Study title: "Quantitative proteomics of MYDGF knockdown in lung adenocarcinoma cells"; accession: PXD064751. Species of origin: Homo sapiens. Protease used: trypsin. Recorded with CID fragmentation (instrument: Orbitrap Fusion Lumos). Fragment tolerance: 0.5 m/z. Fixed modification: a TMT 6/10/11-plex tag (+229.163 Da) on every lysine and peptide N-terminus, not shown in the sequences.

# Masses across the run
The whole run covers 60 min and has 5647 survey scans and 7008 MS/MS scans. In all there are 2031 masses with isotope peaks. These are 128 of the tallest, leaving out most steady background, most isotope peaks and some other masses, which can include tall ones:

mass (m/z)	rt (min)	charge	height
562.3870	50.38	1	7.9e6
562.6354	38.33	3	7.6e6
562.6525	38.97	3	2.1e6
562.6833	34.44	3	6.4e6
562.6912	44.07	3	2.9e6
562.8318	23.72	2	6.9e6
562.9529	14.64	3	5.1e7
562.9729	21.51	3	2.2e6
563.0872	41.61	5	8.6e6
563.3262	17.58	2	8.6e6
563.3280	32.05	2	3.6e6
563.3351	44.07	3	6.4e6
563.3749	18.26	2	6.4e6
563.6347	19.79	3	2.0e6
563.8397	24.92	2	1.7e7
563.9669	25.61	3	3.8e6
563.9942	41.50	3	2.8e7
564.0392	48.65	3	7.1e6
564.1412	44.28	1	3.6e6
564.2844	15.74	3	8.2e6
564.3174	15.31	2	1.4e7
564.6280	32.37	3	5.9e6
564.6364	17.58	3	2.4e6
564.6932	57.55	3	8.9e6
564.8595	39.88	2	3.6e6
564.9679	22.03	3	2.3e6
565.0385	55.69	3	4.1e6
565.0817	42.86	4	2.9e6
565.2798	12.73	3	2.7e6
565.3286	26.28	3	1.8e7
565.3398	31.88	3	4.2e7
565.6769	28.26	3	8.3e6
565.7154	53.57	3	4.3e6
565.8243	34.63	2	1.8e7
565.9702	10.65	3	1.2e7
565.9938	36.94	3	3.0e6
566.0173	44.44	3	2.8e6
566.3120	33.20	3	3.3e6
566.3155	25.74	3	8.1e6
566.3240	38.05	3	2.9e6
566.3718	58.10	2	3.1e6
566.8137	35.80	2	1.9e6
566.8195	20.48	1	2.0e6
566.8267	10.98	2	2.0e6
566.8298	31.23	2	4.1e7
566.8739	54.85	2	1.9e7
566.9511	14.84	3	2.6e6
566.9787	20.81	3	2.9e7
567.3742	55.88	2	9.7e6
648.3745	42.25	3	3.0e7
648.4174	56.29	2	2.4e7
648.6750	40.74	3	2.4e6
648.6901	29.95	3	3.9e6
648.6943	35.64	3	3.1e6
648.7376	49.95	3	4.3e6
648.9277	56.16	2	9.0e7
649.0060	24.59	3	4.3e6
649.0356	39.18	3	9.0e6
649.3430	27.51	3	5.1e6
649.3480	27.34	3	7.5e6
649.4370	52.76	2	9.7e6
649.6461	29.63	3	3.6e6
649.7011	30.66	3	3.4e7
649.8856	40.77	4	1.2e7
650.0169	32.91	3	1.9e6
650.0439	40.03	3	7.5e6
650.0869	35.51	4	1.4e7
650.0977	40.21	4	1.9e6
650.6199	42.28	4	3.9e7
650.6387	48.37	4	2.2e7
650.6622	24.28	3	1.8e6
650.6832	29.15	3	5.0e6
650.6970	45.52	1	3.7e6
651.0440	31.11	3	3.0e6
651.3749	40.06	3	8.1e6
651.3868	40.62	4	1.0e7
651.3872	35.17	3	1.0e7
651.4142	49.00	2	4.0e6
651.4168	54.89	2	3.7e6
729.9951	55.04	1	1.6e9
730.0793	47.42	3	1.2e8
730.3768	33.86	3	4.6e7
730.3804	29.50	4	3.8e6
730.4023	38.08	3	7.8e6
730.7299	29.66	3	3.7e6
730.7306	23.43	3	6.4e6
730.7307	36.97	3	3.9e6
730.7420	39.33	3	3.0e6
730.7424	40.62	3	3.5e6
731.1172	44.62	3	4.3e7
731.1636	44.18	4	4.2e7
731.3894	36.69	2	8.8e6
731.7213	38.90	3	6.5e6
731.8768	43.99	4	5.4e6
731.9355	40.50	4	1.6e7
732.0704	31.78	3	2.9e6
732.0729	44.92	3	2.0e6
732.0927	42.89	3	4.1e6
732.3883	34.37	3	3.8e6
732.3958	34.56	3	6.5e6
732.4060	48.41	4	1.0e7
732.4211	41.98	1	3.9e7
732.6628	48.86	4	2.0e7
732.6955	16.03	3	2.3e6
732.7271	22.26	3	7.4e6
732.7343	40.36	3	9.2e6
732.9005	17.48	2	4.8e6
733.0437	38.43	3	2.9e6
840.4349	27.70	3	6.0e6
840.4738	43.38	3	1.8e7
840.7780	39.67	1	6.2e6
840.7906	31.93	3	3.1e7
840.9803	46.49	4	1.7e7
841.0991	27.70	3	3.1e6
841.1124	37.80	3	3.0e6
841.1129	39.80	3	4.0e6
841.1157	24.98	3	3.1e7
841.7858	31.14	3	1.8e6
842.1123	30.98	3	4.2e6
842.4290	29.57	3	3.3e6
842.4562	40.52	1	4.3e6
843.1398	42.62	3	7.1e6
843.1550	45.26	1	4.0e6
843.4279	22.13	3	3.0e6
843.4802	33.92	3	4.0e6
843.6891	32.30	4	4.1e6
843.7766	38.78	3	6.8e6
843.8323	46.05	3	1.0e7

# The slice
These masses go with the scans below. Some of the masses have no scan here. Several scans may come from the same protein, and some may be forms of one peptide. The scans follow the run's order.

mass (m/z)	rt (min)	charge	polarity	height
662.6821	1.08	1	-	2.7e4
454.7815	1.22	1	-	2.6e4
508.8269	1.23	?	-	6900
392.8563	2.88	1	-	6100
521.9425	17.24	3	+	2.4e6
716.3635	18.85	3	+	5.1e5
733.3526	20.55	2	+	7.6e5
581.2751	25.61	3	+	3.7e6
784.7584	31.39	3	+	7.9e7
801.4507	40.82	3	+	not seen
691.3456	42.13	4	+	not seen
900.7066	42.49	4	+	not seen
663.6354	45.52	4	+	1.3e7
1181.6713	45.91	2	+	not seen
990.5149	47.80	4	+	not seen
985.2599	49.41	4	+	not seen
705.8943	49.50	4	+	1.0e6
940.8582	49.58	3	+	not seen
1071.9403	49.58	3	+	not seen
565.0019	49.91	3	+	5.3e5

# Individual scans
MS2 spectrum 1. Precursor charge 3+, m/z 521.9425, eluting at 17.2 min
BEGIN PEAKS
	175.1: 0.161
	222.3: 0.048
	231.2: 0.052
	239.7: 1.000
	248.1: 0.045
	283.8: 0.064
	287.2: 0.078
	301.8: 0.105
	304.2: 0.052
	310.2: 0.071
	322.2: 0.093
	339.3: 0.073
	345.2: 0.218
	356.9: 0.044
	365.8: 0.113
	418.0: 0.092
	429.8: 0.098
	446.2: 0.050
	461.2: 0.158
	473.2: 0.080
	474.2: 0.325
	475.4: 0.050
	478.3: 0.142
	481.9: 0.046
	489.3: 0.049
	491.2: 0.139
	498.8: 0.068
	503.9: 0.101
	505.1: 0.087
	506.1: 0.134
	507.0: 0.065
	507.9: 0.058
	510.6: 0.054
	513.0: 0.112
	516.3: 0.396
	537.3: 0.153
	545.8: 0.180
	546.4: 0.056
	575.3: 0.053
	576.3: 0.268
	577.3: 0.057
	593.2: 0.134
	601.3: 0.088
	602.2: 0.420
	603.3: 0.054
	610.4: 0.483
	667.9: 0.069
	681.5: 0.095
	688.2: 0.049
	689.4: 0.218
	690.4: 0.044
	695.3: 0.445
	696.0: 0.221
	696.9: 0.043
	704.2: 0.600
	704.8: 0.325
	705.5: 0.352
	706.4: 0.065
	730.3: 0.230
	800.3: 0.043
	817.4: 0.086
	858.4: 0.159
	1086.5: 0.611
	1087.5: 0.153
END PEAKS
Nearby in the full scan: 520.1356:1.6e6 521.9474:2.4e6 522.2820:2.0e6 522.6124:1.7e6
Call: DEQQQLDFRR 99%
Source protein: Inactive tyrosine-protein kinase 7 (PTK7, Q13308)
Marked peaks:
  175.1 y1+
  478.3 y3+
  239.7 y3++
  593.2 y4+
  418.0 y6++
  481.9 y7++
  545.8 y8++
  610.4 y9++
  345.2 b1+
  474.2 b2+
  602.2 b3+
  301.8 b3++
  730.3 b4+
  365.8 b4++
  858.4 b5+
  429.8 b5++
  1086.5 b7+
  695.3 b9++
  461.2 y3-NH3+
  575.3 y4-H2O+
  576.3 y4-NH3+
  689.4 y5-NH3+
  817.4 y6-NH3+
  601.3 y9-H2O++
  446.2 a2+
  537.3 y8-NH3++ or y8-H2O++
  516.3 parent-H2O+++
  475.4 b2+ M+1
  577.3 y4-NH3+ M+1
  603.3 b3+ M+1
  690.4 y5-NH3+ M+1
  1087.5 b7+ M+1

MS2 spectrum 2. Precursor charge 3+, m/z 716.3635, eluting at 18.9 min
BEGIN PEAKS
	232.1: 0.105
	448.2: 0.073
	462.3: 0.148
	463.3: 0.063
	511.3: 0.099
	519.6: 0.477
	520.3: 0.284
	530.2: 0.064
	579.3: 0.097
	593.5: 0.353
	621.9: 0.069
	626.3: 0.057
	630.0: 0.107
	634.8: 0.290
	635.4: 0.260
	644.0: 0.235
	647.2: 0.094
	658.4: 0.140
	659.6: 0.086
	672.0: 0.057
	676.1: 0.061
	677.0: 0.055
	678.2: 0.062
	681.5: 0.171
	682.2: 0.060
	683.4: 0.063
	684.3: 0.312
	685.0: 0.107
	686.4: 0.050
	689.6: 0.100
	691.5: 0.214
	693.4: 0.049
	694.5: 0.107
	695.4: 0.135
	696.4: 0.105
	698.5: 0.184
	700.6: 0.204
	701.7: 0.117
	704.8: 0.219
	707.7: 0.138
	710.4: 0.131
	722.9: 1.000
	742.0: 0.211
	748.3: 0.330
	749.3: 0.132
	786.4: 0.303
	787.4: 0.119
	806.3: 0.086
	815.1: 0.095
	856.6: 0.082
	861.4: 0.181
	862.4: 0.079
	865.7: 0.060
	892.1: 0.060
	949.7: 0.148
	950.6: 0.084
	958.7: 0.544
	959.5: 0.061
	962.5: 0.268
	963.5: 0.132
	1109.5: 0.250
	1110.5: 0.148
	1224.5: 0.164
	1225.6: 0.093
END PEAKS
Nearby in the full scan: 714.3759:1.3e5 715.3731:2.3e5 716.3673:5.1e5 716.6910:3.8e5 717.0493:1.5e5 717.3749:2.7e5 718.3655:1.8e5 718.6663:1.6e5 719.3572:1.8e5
Call: ATQQQHDFTLTQTADGR 99%
Source protein: DNA-dependent protein kinase catalytic subunit (PRKDC, P78527)
Marked peaks:
  232.1 y2+
  647.2 y6+
  748.3 y7+
  861.4 y8+
  962.5 y9+
  1109.5 y10+
  1224.5 y11+
  681.5 y12++
  530.2 b3+
  658.4 b4+
  786.4 b5+
  462.3 b6++
  519.6 b7++
  593.5 b8++
  644.0 b9++
  700.6 b10++
  815.1 b12++
  865.7 b13++
  958.7 b15++
  634.8 b9-H2O++
  691.5 b10-H2O++
  742.0 b11-H2O++
  856.6 b13-H2O++
  892.1 b14-H2O++
  710.4 parent-H2O+++
  749.3 y7+ M+1
  787.4 b5+ M+1
  862.4 y8+ M+1
  963.5 y9+ M+1
  1110.5 y10+ M+1
  1225.6 y11+ M+1

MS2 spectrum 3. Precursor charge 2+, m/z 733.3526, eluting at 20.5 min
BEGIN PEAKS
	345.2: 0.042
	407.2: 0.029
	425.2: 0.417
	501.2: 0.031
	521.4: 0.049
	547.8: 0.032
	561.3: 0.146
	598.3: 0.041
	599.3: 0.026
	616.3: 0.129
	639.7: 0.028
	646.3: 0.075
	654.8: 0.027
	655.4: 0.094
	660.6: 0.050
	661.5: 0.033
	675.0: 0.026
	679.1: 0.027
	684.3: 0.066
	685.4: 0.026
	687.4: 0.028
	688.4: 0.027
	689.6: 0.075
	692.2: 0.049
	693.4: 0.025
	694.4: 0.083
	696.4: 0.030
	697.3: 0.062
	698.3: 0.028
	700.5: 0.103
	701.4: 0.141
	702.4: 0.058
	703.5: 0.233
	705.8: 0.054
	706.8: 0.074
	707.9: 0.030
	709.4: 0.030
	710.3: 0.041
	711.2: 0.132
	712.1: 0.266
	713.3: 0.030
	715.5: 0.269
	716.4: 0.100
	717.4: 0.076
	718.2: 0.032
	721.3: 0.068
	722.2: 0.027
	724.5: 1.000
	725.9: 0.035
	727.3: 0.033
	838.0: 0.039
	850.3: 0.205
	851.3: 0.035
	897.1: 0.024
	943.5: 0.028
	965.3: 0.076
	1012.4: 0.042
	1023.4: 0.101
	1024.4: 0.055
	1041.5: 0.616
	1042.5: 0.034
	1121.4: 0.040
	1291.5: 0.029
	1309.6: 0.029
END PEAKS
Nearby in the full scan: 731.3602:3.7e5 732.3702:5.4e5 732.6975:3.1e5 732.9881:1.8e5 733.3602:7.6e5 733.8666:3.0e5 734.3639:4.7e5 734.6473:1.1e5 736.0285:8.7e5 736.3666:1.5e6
Call: DRDYFDYSR 99%
Source protein: Pre-mRNA-splicing factor CWC22 homolog (CWC22, Q9HCG8)
Marked peaks:
  425.2 y3+
  687.4 y5+
  850.3 y6+
  965.3 y7+
  1121.4 y8+
  561.3 y8++
  345.2 b1+
  501.2 b2+
  616.3 b3+
  1041.5 b6+
  1291.5 b8+
  407.2 y3-H2O+
  598.3 b3-H2O+
  1023.4 b6-H2O+
  724.5 parent-H2O++
  851.3 y6+ M+1
  1042.5 b6+ M+1

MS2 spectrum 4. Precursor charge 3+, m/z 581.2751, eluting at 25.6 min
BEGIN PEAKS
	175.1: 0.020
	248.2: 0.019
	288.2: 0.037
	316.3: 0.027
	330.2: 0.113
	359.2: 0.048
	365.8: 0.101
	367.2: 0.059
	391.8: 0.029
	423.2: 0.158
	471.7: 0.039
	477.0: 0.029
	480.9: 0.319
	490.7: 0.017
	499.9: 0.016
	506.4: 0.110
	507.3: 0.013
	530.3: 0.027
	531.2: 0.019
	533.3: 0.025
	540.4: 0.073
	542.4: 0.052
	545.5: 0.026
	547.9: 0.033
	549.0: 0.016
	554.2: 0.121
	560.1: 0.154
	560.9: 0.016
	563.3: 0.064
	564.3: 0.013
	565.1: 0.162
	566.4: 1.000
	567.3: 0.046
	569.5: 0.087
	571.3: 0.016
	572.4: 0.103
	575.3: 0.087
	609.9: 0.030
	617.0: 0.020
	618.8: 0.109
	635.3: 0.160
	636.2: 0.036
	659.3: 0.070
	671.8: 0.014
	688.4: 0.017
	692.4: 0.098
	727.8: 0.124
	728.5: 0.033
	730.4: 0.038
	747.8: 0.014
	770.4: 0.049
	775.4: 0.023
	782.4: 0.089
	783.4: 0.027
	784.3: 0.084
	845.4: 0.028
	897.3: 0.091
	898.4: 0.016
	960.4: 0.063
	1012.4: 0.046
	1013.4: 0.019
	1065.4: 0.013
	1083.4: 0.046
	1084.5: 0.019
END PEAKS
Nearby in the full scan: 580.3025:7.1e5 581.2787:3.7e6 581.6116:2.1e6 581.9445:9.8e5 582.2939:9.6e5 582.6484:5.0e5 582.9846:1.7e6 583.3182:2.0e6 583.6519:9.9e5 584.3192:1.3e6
Call: HYEADDFEM[Oxidation]AIR 99%
Source protein: Prolyl 3-hydroxylase 2 (P3H2, Q8IVL5)
Marked peaks:
  175.1 y1+
  288.2 y2+
  359.2 y3+
  506.4 y4+
  635.3 y5+
  782.4 y6+
  391.8 y6++
  897.3 y7+
  1012.4 y8+
  1083.4 y9+
  542.4 y9++
  367.2 b1+
  530.3 b2+
  659.3 b3+
  330.2 b3++
  730.4 b4+
  365.8 b4++
  845.4 b5+
  423.2 b5++
  960.4 b6+
  480.9 b6++
  554.2 b7++
  618.8 b8++
  692.4 b9++
  727.8 b10++
  784.3 b11++
  533.3 y9-H2O++
  471.7 b6-H2O++
  609.9 b8-H2O++
  775.4 b11-H2O++
  575.3 parent-H2O+++
  507.3 y4+ M+1
  636.2 y5+ M+1
  783.4 y6+ M+1
  898.4 y7+ M+1
  1013.4 y8+ M+1
  1084.5 y9+ M+1

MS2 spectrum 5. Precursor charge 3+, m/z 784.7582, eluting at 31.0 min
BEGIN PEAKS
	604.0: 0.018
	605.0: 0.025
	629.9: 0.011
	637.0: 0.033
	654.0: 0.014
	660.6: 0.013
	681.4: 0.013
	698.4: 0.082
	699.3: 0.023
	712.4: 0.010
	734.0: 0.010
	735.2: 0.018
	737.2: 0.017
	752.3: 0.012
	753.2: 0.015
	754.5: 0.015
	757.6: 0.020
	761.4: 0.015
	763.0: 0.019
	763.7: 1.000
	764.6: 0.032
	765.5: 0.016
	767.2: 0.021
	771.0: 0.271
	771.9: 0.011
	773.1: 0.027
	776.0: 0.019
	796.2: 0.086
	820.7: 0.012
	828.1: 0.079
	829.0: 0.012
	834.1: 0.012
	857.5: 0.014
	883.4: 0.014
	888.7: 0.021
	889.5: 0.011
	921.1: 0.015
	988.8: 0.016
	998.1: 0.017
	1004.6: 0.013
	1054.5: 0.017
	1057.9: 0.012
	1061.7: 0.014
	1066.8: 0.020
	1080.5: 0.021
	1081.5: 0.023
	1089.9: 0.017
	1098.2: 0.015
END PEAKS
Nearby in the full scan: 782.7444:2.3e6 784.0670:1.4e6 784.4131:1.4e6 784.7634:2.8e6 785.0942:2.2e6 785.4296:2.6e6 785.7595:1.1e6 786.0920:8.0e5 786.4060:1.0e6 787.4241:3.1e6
Call: M[Oxidation]AESLRIPEGPIDQGPAIGR 90%
Source protein: Alpha-(1,6)-fucosyltransferase (FUT8, Q9BYC5)
Marked peaks:
  698.4 y7+
  888.7 y17++
  637.0 b9++
  828.1 b13++
  699.3 y7+ M+1

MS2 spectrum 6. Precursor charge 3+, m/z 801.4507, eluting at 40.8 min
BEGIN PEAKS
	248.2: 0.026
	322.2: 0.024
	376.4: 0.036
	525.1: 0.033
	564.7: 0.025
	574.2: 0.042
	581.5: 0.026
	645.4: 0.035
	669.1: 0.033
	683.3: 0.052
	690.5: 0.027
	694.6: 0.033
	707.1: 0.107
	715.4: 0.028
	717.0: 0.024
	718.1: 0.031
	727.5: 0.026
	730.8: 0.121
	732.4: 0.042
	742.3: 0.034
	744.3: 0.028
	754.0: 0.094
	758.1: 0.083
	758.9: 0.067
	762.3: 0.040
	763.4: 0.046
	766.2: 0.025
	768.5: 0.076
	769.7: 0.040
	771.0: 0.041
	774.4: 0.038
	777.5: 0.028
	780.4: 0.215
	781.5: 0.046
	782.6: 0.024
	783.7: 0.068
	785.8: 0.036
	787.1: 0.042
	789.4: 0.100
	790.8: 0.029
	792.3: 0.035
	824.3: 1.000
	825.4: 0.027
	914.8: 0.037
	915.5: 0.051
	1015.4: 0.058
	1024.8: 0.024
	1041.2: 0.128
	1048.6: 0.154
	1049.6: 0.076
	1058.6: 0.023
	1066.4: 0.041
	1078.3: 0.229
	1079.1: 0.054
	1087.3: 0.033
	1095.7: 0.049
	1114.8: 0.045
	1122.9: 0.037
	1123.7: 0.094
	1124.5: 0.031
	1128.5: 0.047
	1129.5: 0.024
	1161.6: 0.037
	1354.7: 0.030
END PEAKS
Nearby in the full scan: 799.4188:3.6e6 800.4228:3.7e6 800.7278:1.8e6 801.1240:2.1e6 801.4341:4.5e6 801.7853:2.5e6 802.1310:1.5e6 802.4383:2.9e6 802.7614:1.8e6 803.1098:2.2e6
Call: unknown

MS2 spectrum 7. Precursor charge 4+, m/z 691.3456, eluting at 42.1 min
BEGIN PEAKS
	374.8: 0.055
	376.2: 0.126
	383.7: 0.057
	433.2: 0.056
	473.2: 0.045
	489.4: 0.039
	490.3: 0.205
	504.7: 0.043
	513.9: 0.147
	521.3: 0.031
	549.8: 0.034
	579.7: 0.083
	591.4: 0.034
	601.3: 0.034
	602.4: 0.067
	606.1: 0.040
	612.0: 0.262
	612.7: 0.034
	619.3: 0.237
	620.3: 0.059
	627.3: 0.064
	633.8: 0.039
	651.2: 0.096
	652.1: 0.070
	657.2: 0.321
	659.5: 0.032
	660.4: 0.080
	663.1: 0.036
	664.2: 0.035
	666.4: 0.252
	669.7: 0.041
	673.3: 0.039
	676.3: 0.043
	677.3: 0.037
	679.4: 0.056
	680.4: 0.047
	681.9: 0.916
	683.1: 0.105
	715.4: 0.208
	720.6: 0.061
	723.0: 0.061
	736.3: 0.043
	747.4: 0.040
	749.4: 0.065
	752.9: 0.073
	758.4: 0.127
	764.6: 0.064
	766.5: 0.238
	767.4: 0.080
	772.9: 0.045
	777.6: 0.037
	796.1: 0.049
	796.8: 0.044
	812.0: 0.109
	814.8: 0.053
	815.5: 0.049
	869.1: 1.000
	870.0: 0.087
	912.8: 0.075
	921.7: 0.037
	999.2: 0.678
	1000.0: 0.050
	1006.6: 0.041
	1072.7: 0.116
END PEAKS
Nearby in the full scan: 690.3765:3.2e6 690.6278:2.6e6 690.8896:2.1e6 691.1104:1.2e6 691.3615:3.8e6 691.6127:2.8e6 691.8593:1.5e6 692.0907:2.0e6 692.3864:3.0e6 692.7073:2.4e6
Call: SGYRIDFYFDENPYFENK 99%
Source protein: Protein SET (SET, Q01105) (or a close relative)
Marked peaks:
  376.2 y1+
  490.3 y2+
  619.3 y3+
  513.9 y6++
  747.4 b10++
  812.0 b11++
  869.1 b12++
  999.2 b14++
  1072.7 b15++
  601.3 y3-H2O+
  766.5 y4+ or y10++
  620.3 y3+ M+1

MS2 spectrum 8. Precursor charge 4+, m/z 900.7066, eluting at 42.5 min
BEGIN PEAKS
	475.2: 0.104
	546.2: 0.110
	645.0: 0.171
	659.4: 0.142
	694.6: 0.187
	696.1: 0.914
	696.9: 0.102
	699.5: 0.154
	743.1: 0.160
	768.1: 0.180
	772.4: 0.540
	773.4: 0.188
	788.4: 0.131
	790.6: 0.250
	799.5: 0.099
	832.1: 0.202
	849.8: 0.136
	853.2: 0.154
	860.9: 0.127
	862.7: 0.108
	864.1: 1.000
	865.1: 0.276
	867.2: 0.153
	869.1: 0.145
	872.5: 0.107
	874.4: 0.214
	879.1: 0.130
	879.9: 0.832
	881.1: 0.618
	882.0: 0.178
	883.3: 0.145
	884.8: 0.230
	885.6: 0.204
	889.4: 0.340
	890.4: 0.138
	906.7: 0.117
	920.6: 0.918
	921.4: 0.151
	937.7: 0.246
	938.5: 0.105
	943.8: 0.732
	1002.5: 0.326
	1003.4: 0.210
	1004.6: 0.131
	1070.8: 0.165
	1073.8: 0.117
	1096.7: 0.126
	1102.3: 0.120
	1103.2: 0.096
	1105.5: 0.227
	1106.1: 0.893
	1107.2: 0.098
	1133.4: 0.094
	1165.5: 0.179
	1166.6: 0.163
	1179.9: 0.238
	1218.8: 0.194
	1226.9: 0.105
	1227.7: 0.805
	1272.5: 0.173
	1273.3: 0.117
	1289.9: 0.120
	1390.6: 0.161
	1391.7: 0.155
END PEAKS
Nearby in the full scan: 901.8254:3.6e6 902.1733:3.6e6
Call: LAQDDLHIM[Oxidation]DSLELPTGDPQYLTELAHYR 99%
Source protein: Large ribosomal subunit protein uL4m (MRPL4, Q9BYD3)
Marked peaks:
  475.2 y3+
  546.2 y4+
  659.4 y5+
  788.4 y6+
  889.4 y7+
  1002.5 y8+
  1165.5 y9+
  1390.6 y11+
  696.1 y11++
  1102.3 y19++
  1289.9 y22++
  943.8 y24+++
  772.4 b5+
  699.5 b10++
  743.1 b11++
  799.5 b12++
  864.1 b13++
  920.6 b14++
  1105.5 b18++
  1096.7 b18-H2O++
  773.4 b5+ M+1
  890.4 y7+ M+1
  1003.4 y8+ M+1
  1166.6 y9+ M+1
  1391.7 y11+ M+1

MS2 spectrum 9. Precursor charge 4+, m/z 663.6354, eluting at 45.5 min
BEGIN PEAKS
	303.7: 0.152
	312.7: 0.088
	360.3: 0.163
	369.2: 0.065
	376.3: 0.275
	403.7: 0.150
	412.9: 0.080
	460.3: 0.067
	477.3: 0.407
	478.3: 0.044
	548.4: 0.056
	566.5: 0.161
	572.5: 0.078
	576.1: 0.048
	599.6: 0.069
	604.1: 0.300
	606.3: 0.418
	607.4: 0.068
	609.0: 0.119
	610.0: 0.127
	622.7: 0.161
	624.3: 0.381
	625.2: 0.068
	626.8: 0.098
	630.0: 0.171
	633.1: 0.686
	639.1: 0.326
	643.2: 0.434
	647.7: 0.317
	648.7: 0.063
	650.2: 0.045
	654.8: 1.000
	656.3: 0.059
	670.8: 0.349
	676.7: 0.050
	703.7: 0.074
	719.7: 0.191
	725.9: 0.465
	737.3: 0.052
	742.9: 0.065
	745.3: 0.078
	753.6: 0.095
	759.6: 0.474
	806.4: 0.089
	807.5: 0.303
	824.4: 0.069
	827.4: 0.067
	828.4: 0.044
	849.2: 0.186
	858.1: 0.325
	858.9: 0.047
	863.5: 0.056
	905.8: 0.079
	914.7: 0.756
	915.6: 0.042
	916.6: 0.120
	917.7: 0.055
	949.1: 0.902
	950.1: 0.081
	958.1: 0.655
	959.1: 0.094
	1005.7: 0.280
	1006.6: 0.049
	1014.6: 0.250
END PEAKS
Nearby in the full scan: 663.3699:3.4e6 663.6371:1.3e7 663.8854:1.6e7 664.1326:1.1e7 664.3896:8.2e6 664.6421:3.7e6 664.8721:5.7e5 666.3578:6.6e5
Call: LLQIIERYPEETLSLM[Oxidation]TK 99%
Source protein: DNA-dependent protein kinase catalytic subunit (PRKDC, P78527)
Marked peaks:
  376.3 y1+
  477.3 y2+
  624.3 y3+
  312.7 y3++
  737.3 y4+
  369.2 y4++
  824.4 y5+
  548.4 b7++
  630.0 b8++
  742.9 b10++
  807.5 b11++
  858.1 b12++
  914.7 b13++
  958.1 b14++
  1014.6 b15++
  806.4 y5-H2O+
  849.2 b12-H2O++
  949.1 b14-H2O++
  1005.7 b15-H2O++
  478.3 y2+ M+1
  625.2 y3+ M+1

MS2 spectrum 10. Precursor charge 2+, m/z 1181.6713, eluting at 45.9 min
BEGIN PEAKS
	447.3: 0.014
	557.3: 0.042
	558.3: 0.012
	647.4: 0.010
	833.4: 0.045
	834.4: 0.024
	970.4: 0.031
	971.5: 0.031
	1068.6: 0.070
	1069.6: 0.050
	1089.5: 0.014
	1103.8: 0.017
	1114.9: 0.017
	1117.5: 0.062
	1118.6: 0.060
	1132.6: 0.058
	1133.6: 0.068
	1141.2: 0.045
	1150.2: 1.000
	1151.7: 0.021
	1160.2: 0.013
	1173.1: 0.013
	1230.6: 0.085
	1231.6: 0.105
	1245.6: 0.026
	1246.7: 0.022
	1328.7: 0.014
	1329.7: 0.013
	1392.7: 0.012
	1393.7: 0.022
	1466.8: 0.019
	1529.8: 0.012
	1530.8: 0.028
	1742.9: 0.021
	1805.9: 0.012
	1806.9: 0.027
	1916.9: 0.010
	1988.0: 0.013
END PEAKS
Call: VLDFEHFLPM[Oxidation]LQTVAK 90%
Source protein: Myosin light polypeptide 6 (MYL6, P60660)
Marked peaks:
  447.3 y2+
  647.4 y4+
  1132.6 y8+
  1245.6 y9+
  1529.8 y11+
  557.3 b3+
  833.4 b5+
  970.4 b6+
  1117.5 b7+
  1230.6 b8+
  558.3 b3+ M+1
  834.4 b5+ M+1
  1246.7 y9+ M+1

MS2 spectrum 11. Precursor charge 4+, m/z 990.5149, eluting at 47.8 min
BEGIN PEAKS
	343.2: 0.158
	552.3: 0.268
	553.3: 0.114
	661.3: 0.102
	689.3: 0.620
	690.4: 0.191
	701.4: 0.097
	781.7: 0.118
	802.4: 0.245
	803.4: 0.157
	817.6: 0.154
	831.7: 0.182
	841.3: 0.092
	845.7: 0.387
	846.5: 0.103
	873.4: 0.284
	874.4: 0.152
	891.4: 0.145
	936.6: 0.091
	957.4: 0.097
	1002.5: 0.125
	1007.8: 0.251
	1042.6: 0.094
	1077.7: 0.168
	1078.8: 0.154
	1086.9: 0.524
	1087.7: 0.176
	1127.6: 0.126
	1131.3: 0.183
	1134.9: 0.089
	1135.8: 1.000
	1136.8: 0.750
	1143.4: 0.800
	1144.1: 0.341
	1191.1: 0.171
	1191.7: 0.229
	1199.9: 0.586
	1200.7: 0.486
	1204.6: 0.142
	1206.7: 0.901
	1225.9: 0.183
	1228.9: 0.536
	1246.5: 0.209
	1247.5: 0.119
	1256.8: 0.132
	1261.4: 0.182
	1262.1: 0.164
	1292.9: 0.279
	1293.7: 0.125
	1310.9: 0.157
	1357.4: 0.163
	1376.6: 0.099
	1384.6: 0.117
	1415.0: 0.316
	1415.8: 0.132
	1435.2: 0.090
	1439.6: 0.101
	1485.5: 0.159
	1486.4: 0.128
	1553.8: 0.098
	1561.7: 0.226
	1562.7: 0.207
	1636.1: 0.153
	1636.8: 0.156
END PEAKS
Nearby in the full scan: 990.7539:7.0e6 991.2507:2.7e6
Call: IPNFW[Trp->Kynurenin]VTTFVNHPQVSALLGEEDEEALHYLTR 85% / anything else 15%
Source protein: Protein SET (SET, Q01105)
Marked peaks:
  552.3 y4+
  689.3 y5+
  802.4 y6+
  873.4 y7+
  1002.5 y8+
  1246.5 y10+
  1561.7 y13+
  1204.6 y21++
  1261.4 y22++
  841.3 y22+++
  1310.9 y23++
  1384.6 y24++
  1435.2 y25++
  1485.5 y26++
  343.2 b1+
  701.4 b4+
  891.4 b5+
  845.7 b12++
  1007.8 b15++
  1143.4 b18++
  1199.9 b19++
  1292.9 b21++
  1357.4 b22++
  1415.0 b23++
  1636.1 b27++
  1228.9 b30+++
  1077.7 b17-H2O++
  1135.8 y20++ or y29+++
  553.3 y4+ M+1
  690.4 y5+ M+1
  803.4 y6+ M+1
  874.4 y7+ M+1
  1247.5 y10+ M+1
  1562.7 y13+ M+1

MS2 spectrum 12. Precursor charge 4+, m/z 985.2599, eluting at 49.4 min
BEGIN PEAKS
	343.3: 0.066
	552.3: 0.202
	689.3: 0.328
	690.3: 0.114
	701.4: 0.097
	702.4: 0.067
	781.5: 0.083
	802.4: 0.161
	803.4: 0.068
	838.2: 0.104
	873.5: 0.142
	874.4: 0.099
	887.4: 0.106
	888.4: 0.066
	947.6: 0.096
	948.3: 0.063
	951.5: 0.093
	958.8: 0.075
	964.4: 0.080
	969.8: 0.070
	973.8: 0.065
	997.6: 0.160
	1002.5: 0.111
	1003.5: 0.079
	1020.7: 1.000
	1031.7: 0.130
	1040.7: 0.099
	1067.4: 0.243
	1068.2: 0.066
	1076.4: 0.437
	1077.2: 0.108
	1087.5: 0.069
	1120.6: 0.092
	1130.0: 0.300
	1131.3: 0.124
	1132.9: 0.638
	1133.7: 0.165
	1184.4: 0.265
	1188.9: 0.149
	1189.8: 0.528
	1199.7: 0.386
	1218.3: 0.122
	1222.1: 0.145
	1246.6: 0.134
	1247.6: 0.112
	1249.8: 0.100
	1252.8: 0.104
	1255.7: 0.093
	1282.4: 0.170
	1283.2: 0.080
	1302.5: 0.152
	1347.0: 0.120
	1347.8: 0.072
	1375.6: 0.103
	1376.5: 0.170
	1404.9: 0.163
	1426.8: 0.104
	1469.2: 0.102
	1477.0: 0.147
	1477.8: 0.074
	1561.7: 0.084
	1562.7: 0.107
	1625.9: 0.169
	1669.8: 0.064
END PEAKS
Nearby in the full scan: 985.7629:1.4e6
Call: IPNFWVTTFVN[Ammonia-loss]HPQVSALLGEEDEEALHYLTR 35% / IPNFWVTTFVNHPQ[Ammonia-loss]VSALLGEEDEEALHYLTR 35% / anything else 30%
The fragments leave the site open.
Source protein: Protein SET (SET, Q01105), if the peptide is right
Marked peaks, assuming the first:
  552.3 y4+
  689.3 y5+
  802.4 y6+
  873.5 y7+
  1002.5 y8+
  1246.6 y10+
  1375.6 y11+
  1561.7 y13+
  781.5 y13++
  973.8 y17++
  1252.8 y22++
  1302.5 y23++
  1477.0 y26++
  1199.7 y31+++
  343.3 b1+
  701.4 b4+
  887.4 b5+
  1087.5 b7+
  947.6 b14++
  1040.7 b16++
  1076.4 b17++
  1132.9 b18++
  1282.4 b21++
  1347.0 b22++
  1469.2 b24++
  964.4 y17-H2O++
  1031.7 b16-H2O++
  690.3 y5+ M+1
  803.4 y6+ M+1
  874.4 y7+ M+1
  888.4 b5+ M+1
  1003.5 y8+ M+1
  1247.6 y10+ M+1

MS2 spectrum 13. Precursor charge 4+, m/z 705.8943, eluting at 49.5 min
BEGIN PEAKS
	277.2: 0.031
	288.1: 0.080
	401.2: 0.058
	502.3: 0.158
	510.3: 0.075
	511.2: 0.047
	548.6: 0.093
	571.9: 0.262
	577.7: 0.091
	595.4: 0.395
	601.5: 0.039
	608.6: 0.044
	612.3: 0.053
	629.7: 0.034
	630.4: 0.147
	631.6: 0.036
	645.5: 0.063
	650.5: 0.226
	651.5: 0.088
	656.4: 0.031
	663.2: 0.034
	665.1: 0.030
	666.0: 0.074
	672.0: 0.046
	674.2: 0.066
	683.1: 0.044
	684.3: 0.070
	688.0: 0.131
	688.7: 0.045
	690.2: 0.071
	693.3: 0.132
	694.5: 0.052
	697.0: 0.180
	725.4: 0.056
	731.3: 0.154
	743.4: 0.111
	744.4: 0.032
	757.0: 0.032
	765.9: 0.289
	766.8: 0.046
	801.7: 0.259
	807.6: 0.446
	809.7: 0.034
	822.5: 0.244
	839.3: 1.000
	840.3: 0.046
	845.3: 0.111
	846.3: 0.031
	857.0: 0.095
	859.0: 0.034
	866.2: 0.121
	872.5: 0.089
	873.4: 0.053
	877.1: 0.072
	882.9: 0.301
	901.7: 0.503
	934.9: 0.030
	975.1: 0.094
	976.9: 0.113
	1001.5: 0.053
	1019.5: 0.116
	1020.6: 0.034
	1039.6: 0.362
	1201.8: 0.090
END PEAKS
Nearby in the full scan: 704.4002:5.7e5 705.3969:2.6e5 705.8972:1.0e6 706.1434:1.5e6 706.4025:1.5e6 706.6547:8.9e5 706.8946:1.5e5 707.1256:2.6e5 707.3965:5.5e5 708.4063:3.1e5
Call: RLFAQLAGEDAEISAFELQTILR 99%
Source protein: Calpain-2 catalytic subunit (CAPN2, P17655)
Marked peaks:
  288.1 y2+
  401.2 y3+
  502.3 y4+
  630.4 y5+
  743.4 y6+
  872.5 y7+
  1019.5 y8+
  510.3 y8++
  666.0 b10++
  765.9 b12++
  822.5 b13++
  866.2 b14++
  901.7 b15++
  975.1 b16++
  1039.6 b17++
  612.3 y5-H2O+
  725.4 y6-H2O+
  857.0 b14-H2O++
  1201.8 b20-H2O++
  631.6 y5+ M+1
  744.4 y6+ M+1
  873.4 y7+ M+1
  1020.6 y8+ M+1

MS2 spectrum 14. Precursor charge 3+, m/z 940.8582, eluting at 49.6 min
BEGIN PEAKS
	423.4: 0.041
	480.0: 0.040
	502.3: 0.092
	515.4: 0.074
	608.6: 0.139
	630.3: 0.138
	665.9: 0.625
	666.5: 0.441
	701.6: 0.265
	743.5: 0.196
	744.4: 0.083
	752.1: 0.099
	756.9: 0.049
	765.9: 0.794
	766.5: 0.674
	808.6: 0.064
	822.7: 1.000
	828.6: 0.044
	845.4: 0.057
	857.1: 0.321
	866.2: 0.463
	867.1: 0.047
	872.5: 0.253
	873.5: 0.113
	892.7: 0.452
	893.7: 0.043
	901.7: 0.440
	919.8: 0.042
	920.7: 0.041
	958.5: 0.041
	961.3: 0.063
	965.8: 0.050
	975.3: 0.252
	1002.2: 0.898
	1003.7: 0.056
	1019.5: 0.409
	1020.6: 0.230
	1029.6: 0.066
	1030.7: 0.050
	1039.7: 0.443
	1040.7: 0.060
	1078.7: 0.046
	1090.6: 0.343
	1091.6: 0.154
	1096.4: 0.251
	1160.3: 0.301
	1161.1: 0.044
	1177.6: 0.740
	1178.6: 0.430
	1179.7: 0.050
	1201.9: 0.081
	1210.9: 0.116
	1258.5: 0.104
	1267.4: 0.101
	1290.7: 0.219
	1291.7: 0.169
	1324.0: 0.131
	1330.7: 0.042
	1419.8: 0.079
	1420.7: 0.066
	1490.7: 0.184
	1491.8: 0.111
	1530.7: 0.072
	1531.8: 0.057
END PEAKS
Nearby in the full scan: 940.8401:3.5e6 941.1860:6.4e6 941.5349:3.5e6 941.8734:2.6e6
The same neutral mass as scan 13, in a different charge state and at about the same time. The peaks in common include scan 13's b15++, b16++, b17++, y4+, y5+, y6+, y7+ and y8+.
Call: RLFAQLAGEDAEISAFELQTILR 99%
Source protein: Calpain-2 catalytic subunit (CAPN2, P17655)
Marked peaks:
  502.3 y4+
  630.3 y5+
  743.5 y6+
  872.5 y7+
  1019.5 y8+
  1090.6 y9+
  1177.6 y10+
  1290.7 y11+
  1419.8 y12+
  1490.7 y13+
  845.4 b5+
  423.4 b5++
  958.5 b6+
  480.0 b6++
  1029.6 b7+
  515.4 b7++
  608.6 b9++
  1330.7 b10+
  665.9 b10++
  1530.7 b12+
  765.9 b12++
  822.7 b13++
  866.2 b14++
  901.7 b15++
  975.3 b16++
  1039.7 b17++
  1096.4 b18++
  1160.3 b19++
  1210.9 b20++
  1267.4 b21++
  1324.0 b22++
  756.9 b12-H2O++
  857.1 b14-H2O++
  1201.9 b20-H2O++
  701.6 b11++ or y12-H2O++
  1258.5 b21-H2O++ or b21-NH3++
  744.4 y6+ M+1
  873.5 y7+ M+1
  1020.6 y8+ M+1
  1030.7 b7+ M+1
  1091.6 y9+ M+1
  1178.6 y10+ M+1
  1291.7 y11+ M+1
  1420.7 y12+ M+1
  1491.8 y13+ M+1
  1531.8 b12+ M+1

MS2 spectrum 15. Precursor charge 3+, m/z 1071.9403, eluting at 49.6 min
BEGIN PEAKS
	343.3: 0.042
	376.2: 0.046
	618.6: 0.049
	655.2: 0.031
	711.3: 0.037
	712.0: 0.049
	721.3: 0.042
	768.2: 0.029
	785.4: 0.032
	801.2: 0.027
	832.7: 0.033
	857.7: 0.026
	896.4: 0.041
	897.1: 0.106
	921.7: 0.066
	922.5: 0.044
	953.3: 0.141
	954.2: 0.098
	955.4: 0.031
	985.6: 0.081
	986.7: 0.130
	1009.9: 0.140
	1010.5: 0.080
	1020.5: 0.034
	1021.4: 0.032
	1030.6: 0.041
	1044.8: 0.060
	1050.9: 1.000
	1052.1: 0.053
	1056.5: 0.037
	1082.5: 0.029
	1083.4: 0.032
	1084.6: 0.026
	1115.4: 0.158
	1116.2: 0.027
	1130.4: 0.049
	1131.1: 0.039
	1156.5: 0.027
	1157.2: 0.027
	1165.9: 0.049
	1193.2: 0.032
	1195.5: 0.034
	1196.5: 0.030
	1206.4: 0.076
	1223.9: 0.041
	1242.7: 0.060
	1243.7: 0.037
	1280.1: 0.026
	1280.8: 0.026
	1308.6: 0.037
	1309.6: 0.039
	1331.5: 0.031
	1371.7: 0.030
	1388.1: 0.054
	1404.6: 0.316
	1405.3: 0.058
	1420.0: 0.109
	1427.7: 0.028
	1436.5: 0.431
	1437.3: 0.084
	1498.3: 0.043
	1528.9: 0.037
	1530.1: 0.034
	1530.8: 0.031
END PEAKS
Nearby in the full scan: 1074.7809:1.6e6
Call: IPILYGEVEKLEESAVTVM[Oxidation]FDK 99%
Source protein: Methionine adenosyltransferase 2 subunit beta (MAT2B, Q9NZL9)
Marked peaks:
  376.2 y1+
  785.4 y4+
  985.6 y6+
  1242.7 y9+
  1371.7 y10+
  1050.9 y14++
  1193.2 y17++
  1331.5 y19++
  1436.5 y21++
  343.3 b1+
  801.2 b10++
  857.7 b11++
  986.7 b13++
  1115.4 b16++
  1165.9 b17++
  1420.0 b21++

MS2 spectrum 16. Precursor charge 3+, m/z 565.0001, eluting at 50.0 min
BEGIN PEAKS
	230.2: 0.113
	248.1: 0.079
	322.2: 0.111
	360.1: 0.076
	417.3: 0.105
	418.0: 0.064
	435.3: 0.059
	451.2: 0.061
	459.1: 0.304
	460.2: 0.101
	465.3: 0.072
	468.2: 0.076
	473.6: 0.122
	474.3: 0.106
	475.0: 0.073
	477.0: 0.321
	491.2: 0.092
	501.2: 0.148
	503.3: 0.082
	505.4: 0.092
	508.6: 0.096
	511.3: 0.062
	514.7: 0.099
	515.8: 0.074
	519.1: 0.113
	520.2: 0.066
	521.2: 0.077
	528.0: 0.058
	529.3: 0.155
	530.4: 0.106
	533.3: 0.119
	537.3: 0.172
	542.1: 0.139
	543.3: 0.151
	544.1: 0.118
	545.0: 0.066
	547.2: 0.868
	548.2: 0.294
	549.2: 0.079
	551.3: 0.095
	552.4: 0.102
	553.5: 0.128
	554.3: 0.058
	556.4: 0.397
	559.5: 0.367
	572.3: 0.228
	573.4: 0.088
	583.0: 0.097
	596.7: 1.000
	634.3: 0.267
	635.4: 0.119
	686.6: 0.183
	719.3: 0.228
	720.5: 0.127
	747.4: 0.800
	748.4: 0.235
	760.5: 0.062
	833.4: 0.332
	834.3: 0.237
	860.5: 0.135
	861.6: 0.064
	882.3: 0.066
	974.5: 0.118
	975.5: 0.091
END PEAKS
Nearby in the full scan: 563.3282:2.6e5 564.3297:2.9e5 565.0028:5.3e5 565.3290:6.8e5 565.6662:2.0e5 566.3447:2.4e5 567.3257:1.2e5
Call: FLSGIINFIHFR 99%
Source protein: Kinetochore protein Nuf2 (NUF2, Q9BZD4)
Marked peaks:
  322.2 y2+
  459.1 y3+
  230.2 y3++
  572.3 y4+
  719.3 y5+
  360.1 y5++
  833.4 y6+
  417.3 y6++
  473.6 y7++
  634.3 b4+
  747.4 b5+
  860.5 b6+
  974.5 b7+
  686.6 b10++
  552.4 b8-H2O++
  460.2 y3+ M+1
  573.4 y4+ M+1
  635.4 b4+ M+1
  720.5 y5+ M+1
  748.4 b5+ M+1
  861.6 b6+ M+1
  975.5 b7+ M+1

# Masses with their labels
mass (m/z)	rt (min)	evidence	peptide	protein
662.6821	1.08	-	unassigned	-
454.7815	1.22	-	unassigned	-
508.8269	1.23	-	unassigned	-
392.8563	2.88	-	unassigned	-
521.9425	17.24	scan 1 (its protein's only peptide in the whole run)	DEQQQLDFRR	PTK7 (rests on one peptide)
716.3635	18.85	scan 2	ATQQQHDFTLTQTADGR	PRKDC
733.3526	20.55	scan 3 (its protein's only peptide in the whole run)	DRDYFDYSR	CWC22 (rests on one peptide)
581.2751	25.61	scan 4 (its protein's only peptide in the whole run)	HYEADDFEM[Oxidation]AIR	P3H2 (rests on one peptide)
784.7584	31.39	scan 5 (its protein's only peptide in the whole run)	M[Oxidation]AESLRIPEGPIDQGPAIGR	FUT8 (rests on one peptide)
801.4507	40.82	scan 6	unassigned	-
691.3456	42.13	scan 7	SGYRIDFYFDENPYFENK	SET (or a close relative)
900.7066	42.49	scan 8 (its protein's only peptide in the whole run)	LAQDDLHIM[Oxidation]DSLELPTGDPQYLTELAHYR	MRPL4 (rests on one peptide)
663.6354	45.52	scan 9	LLQIIERYPEETLSLM[Oxidation]TK	PRKDC
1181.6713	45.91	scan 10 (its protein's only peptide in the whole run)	VLDFEHFLPM[Oxidation]LQTVAK	MYL6 (rests on one peptide)
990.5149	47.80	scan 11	IPNFW[Trp->Kynurenin]VTTFVNHPQVSALLGEEDEEALHYLTR	SET
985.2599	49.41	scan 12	IPNFWVTTFVN[Ammonia-loss]HPQVSALLGEEDEEALHYLTR (only a guess)	SET, if the peptide is right
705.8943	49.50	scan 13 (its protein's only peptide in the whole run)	RLFAQLAGEDAEISAFELQTILR	CAPN2 (rests on one peptide)
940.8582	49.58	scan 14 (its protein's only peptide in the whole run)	RLFAQLAGEDAEISAFELQTILR	CAPN2 (rests on one peptide)
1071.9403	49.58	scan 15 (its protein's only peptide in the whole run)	IPILYGEVEKLEESAVTVM[Oxidation]FDK	MAT2B (rests on one peptide)
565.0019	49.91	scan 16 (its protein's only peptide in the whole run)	FLSGIINFIHFR	NUF2 (rests on one peptide)

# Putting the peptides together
- Scans 2 and 9: 2 peptides of DNA-dependent protein kinase catalytic subunit (PRKDC, P78527). These scans cover residues 2637-2653 and 3468-3485 of its 4128 residues.
- Scans 7 and 11: 2 peptides of Protein SET (SET, Q01105). These scans cover residues 91-122 and 133-150 of its 290 residues. 1 of the peptides could also come from a close relative. Scan 12 may belong here too.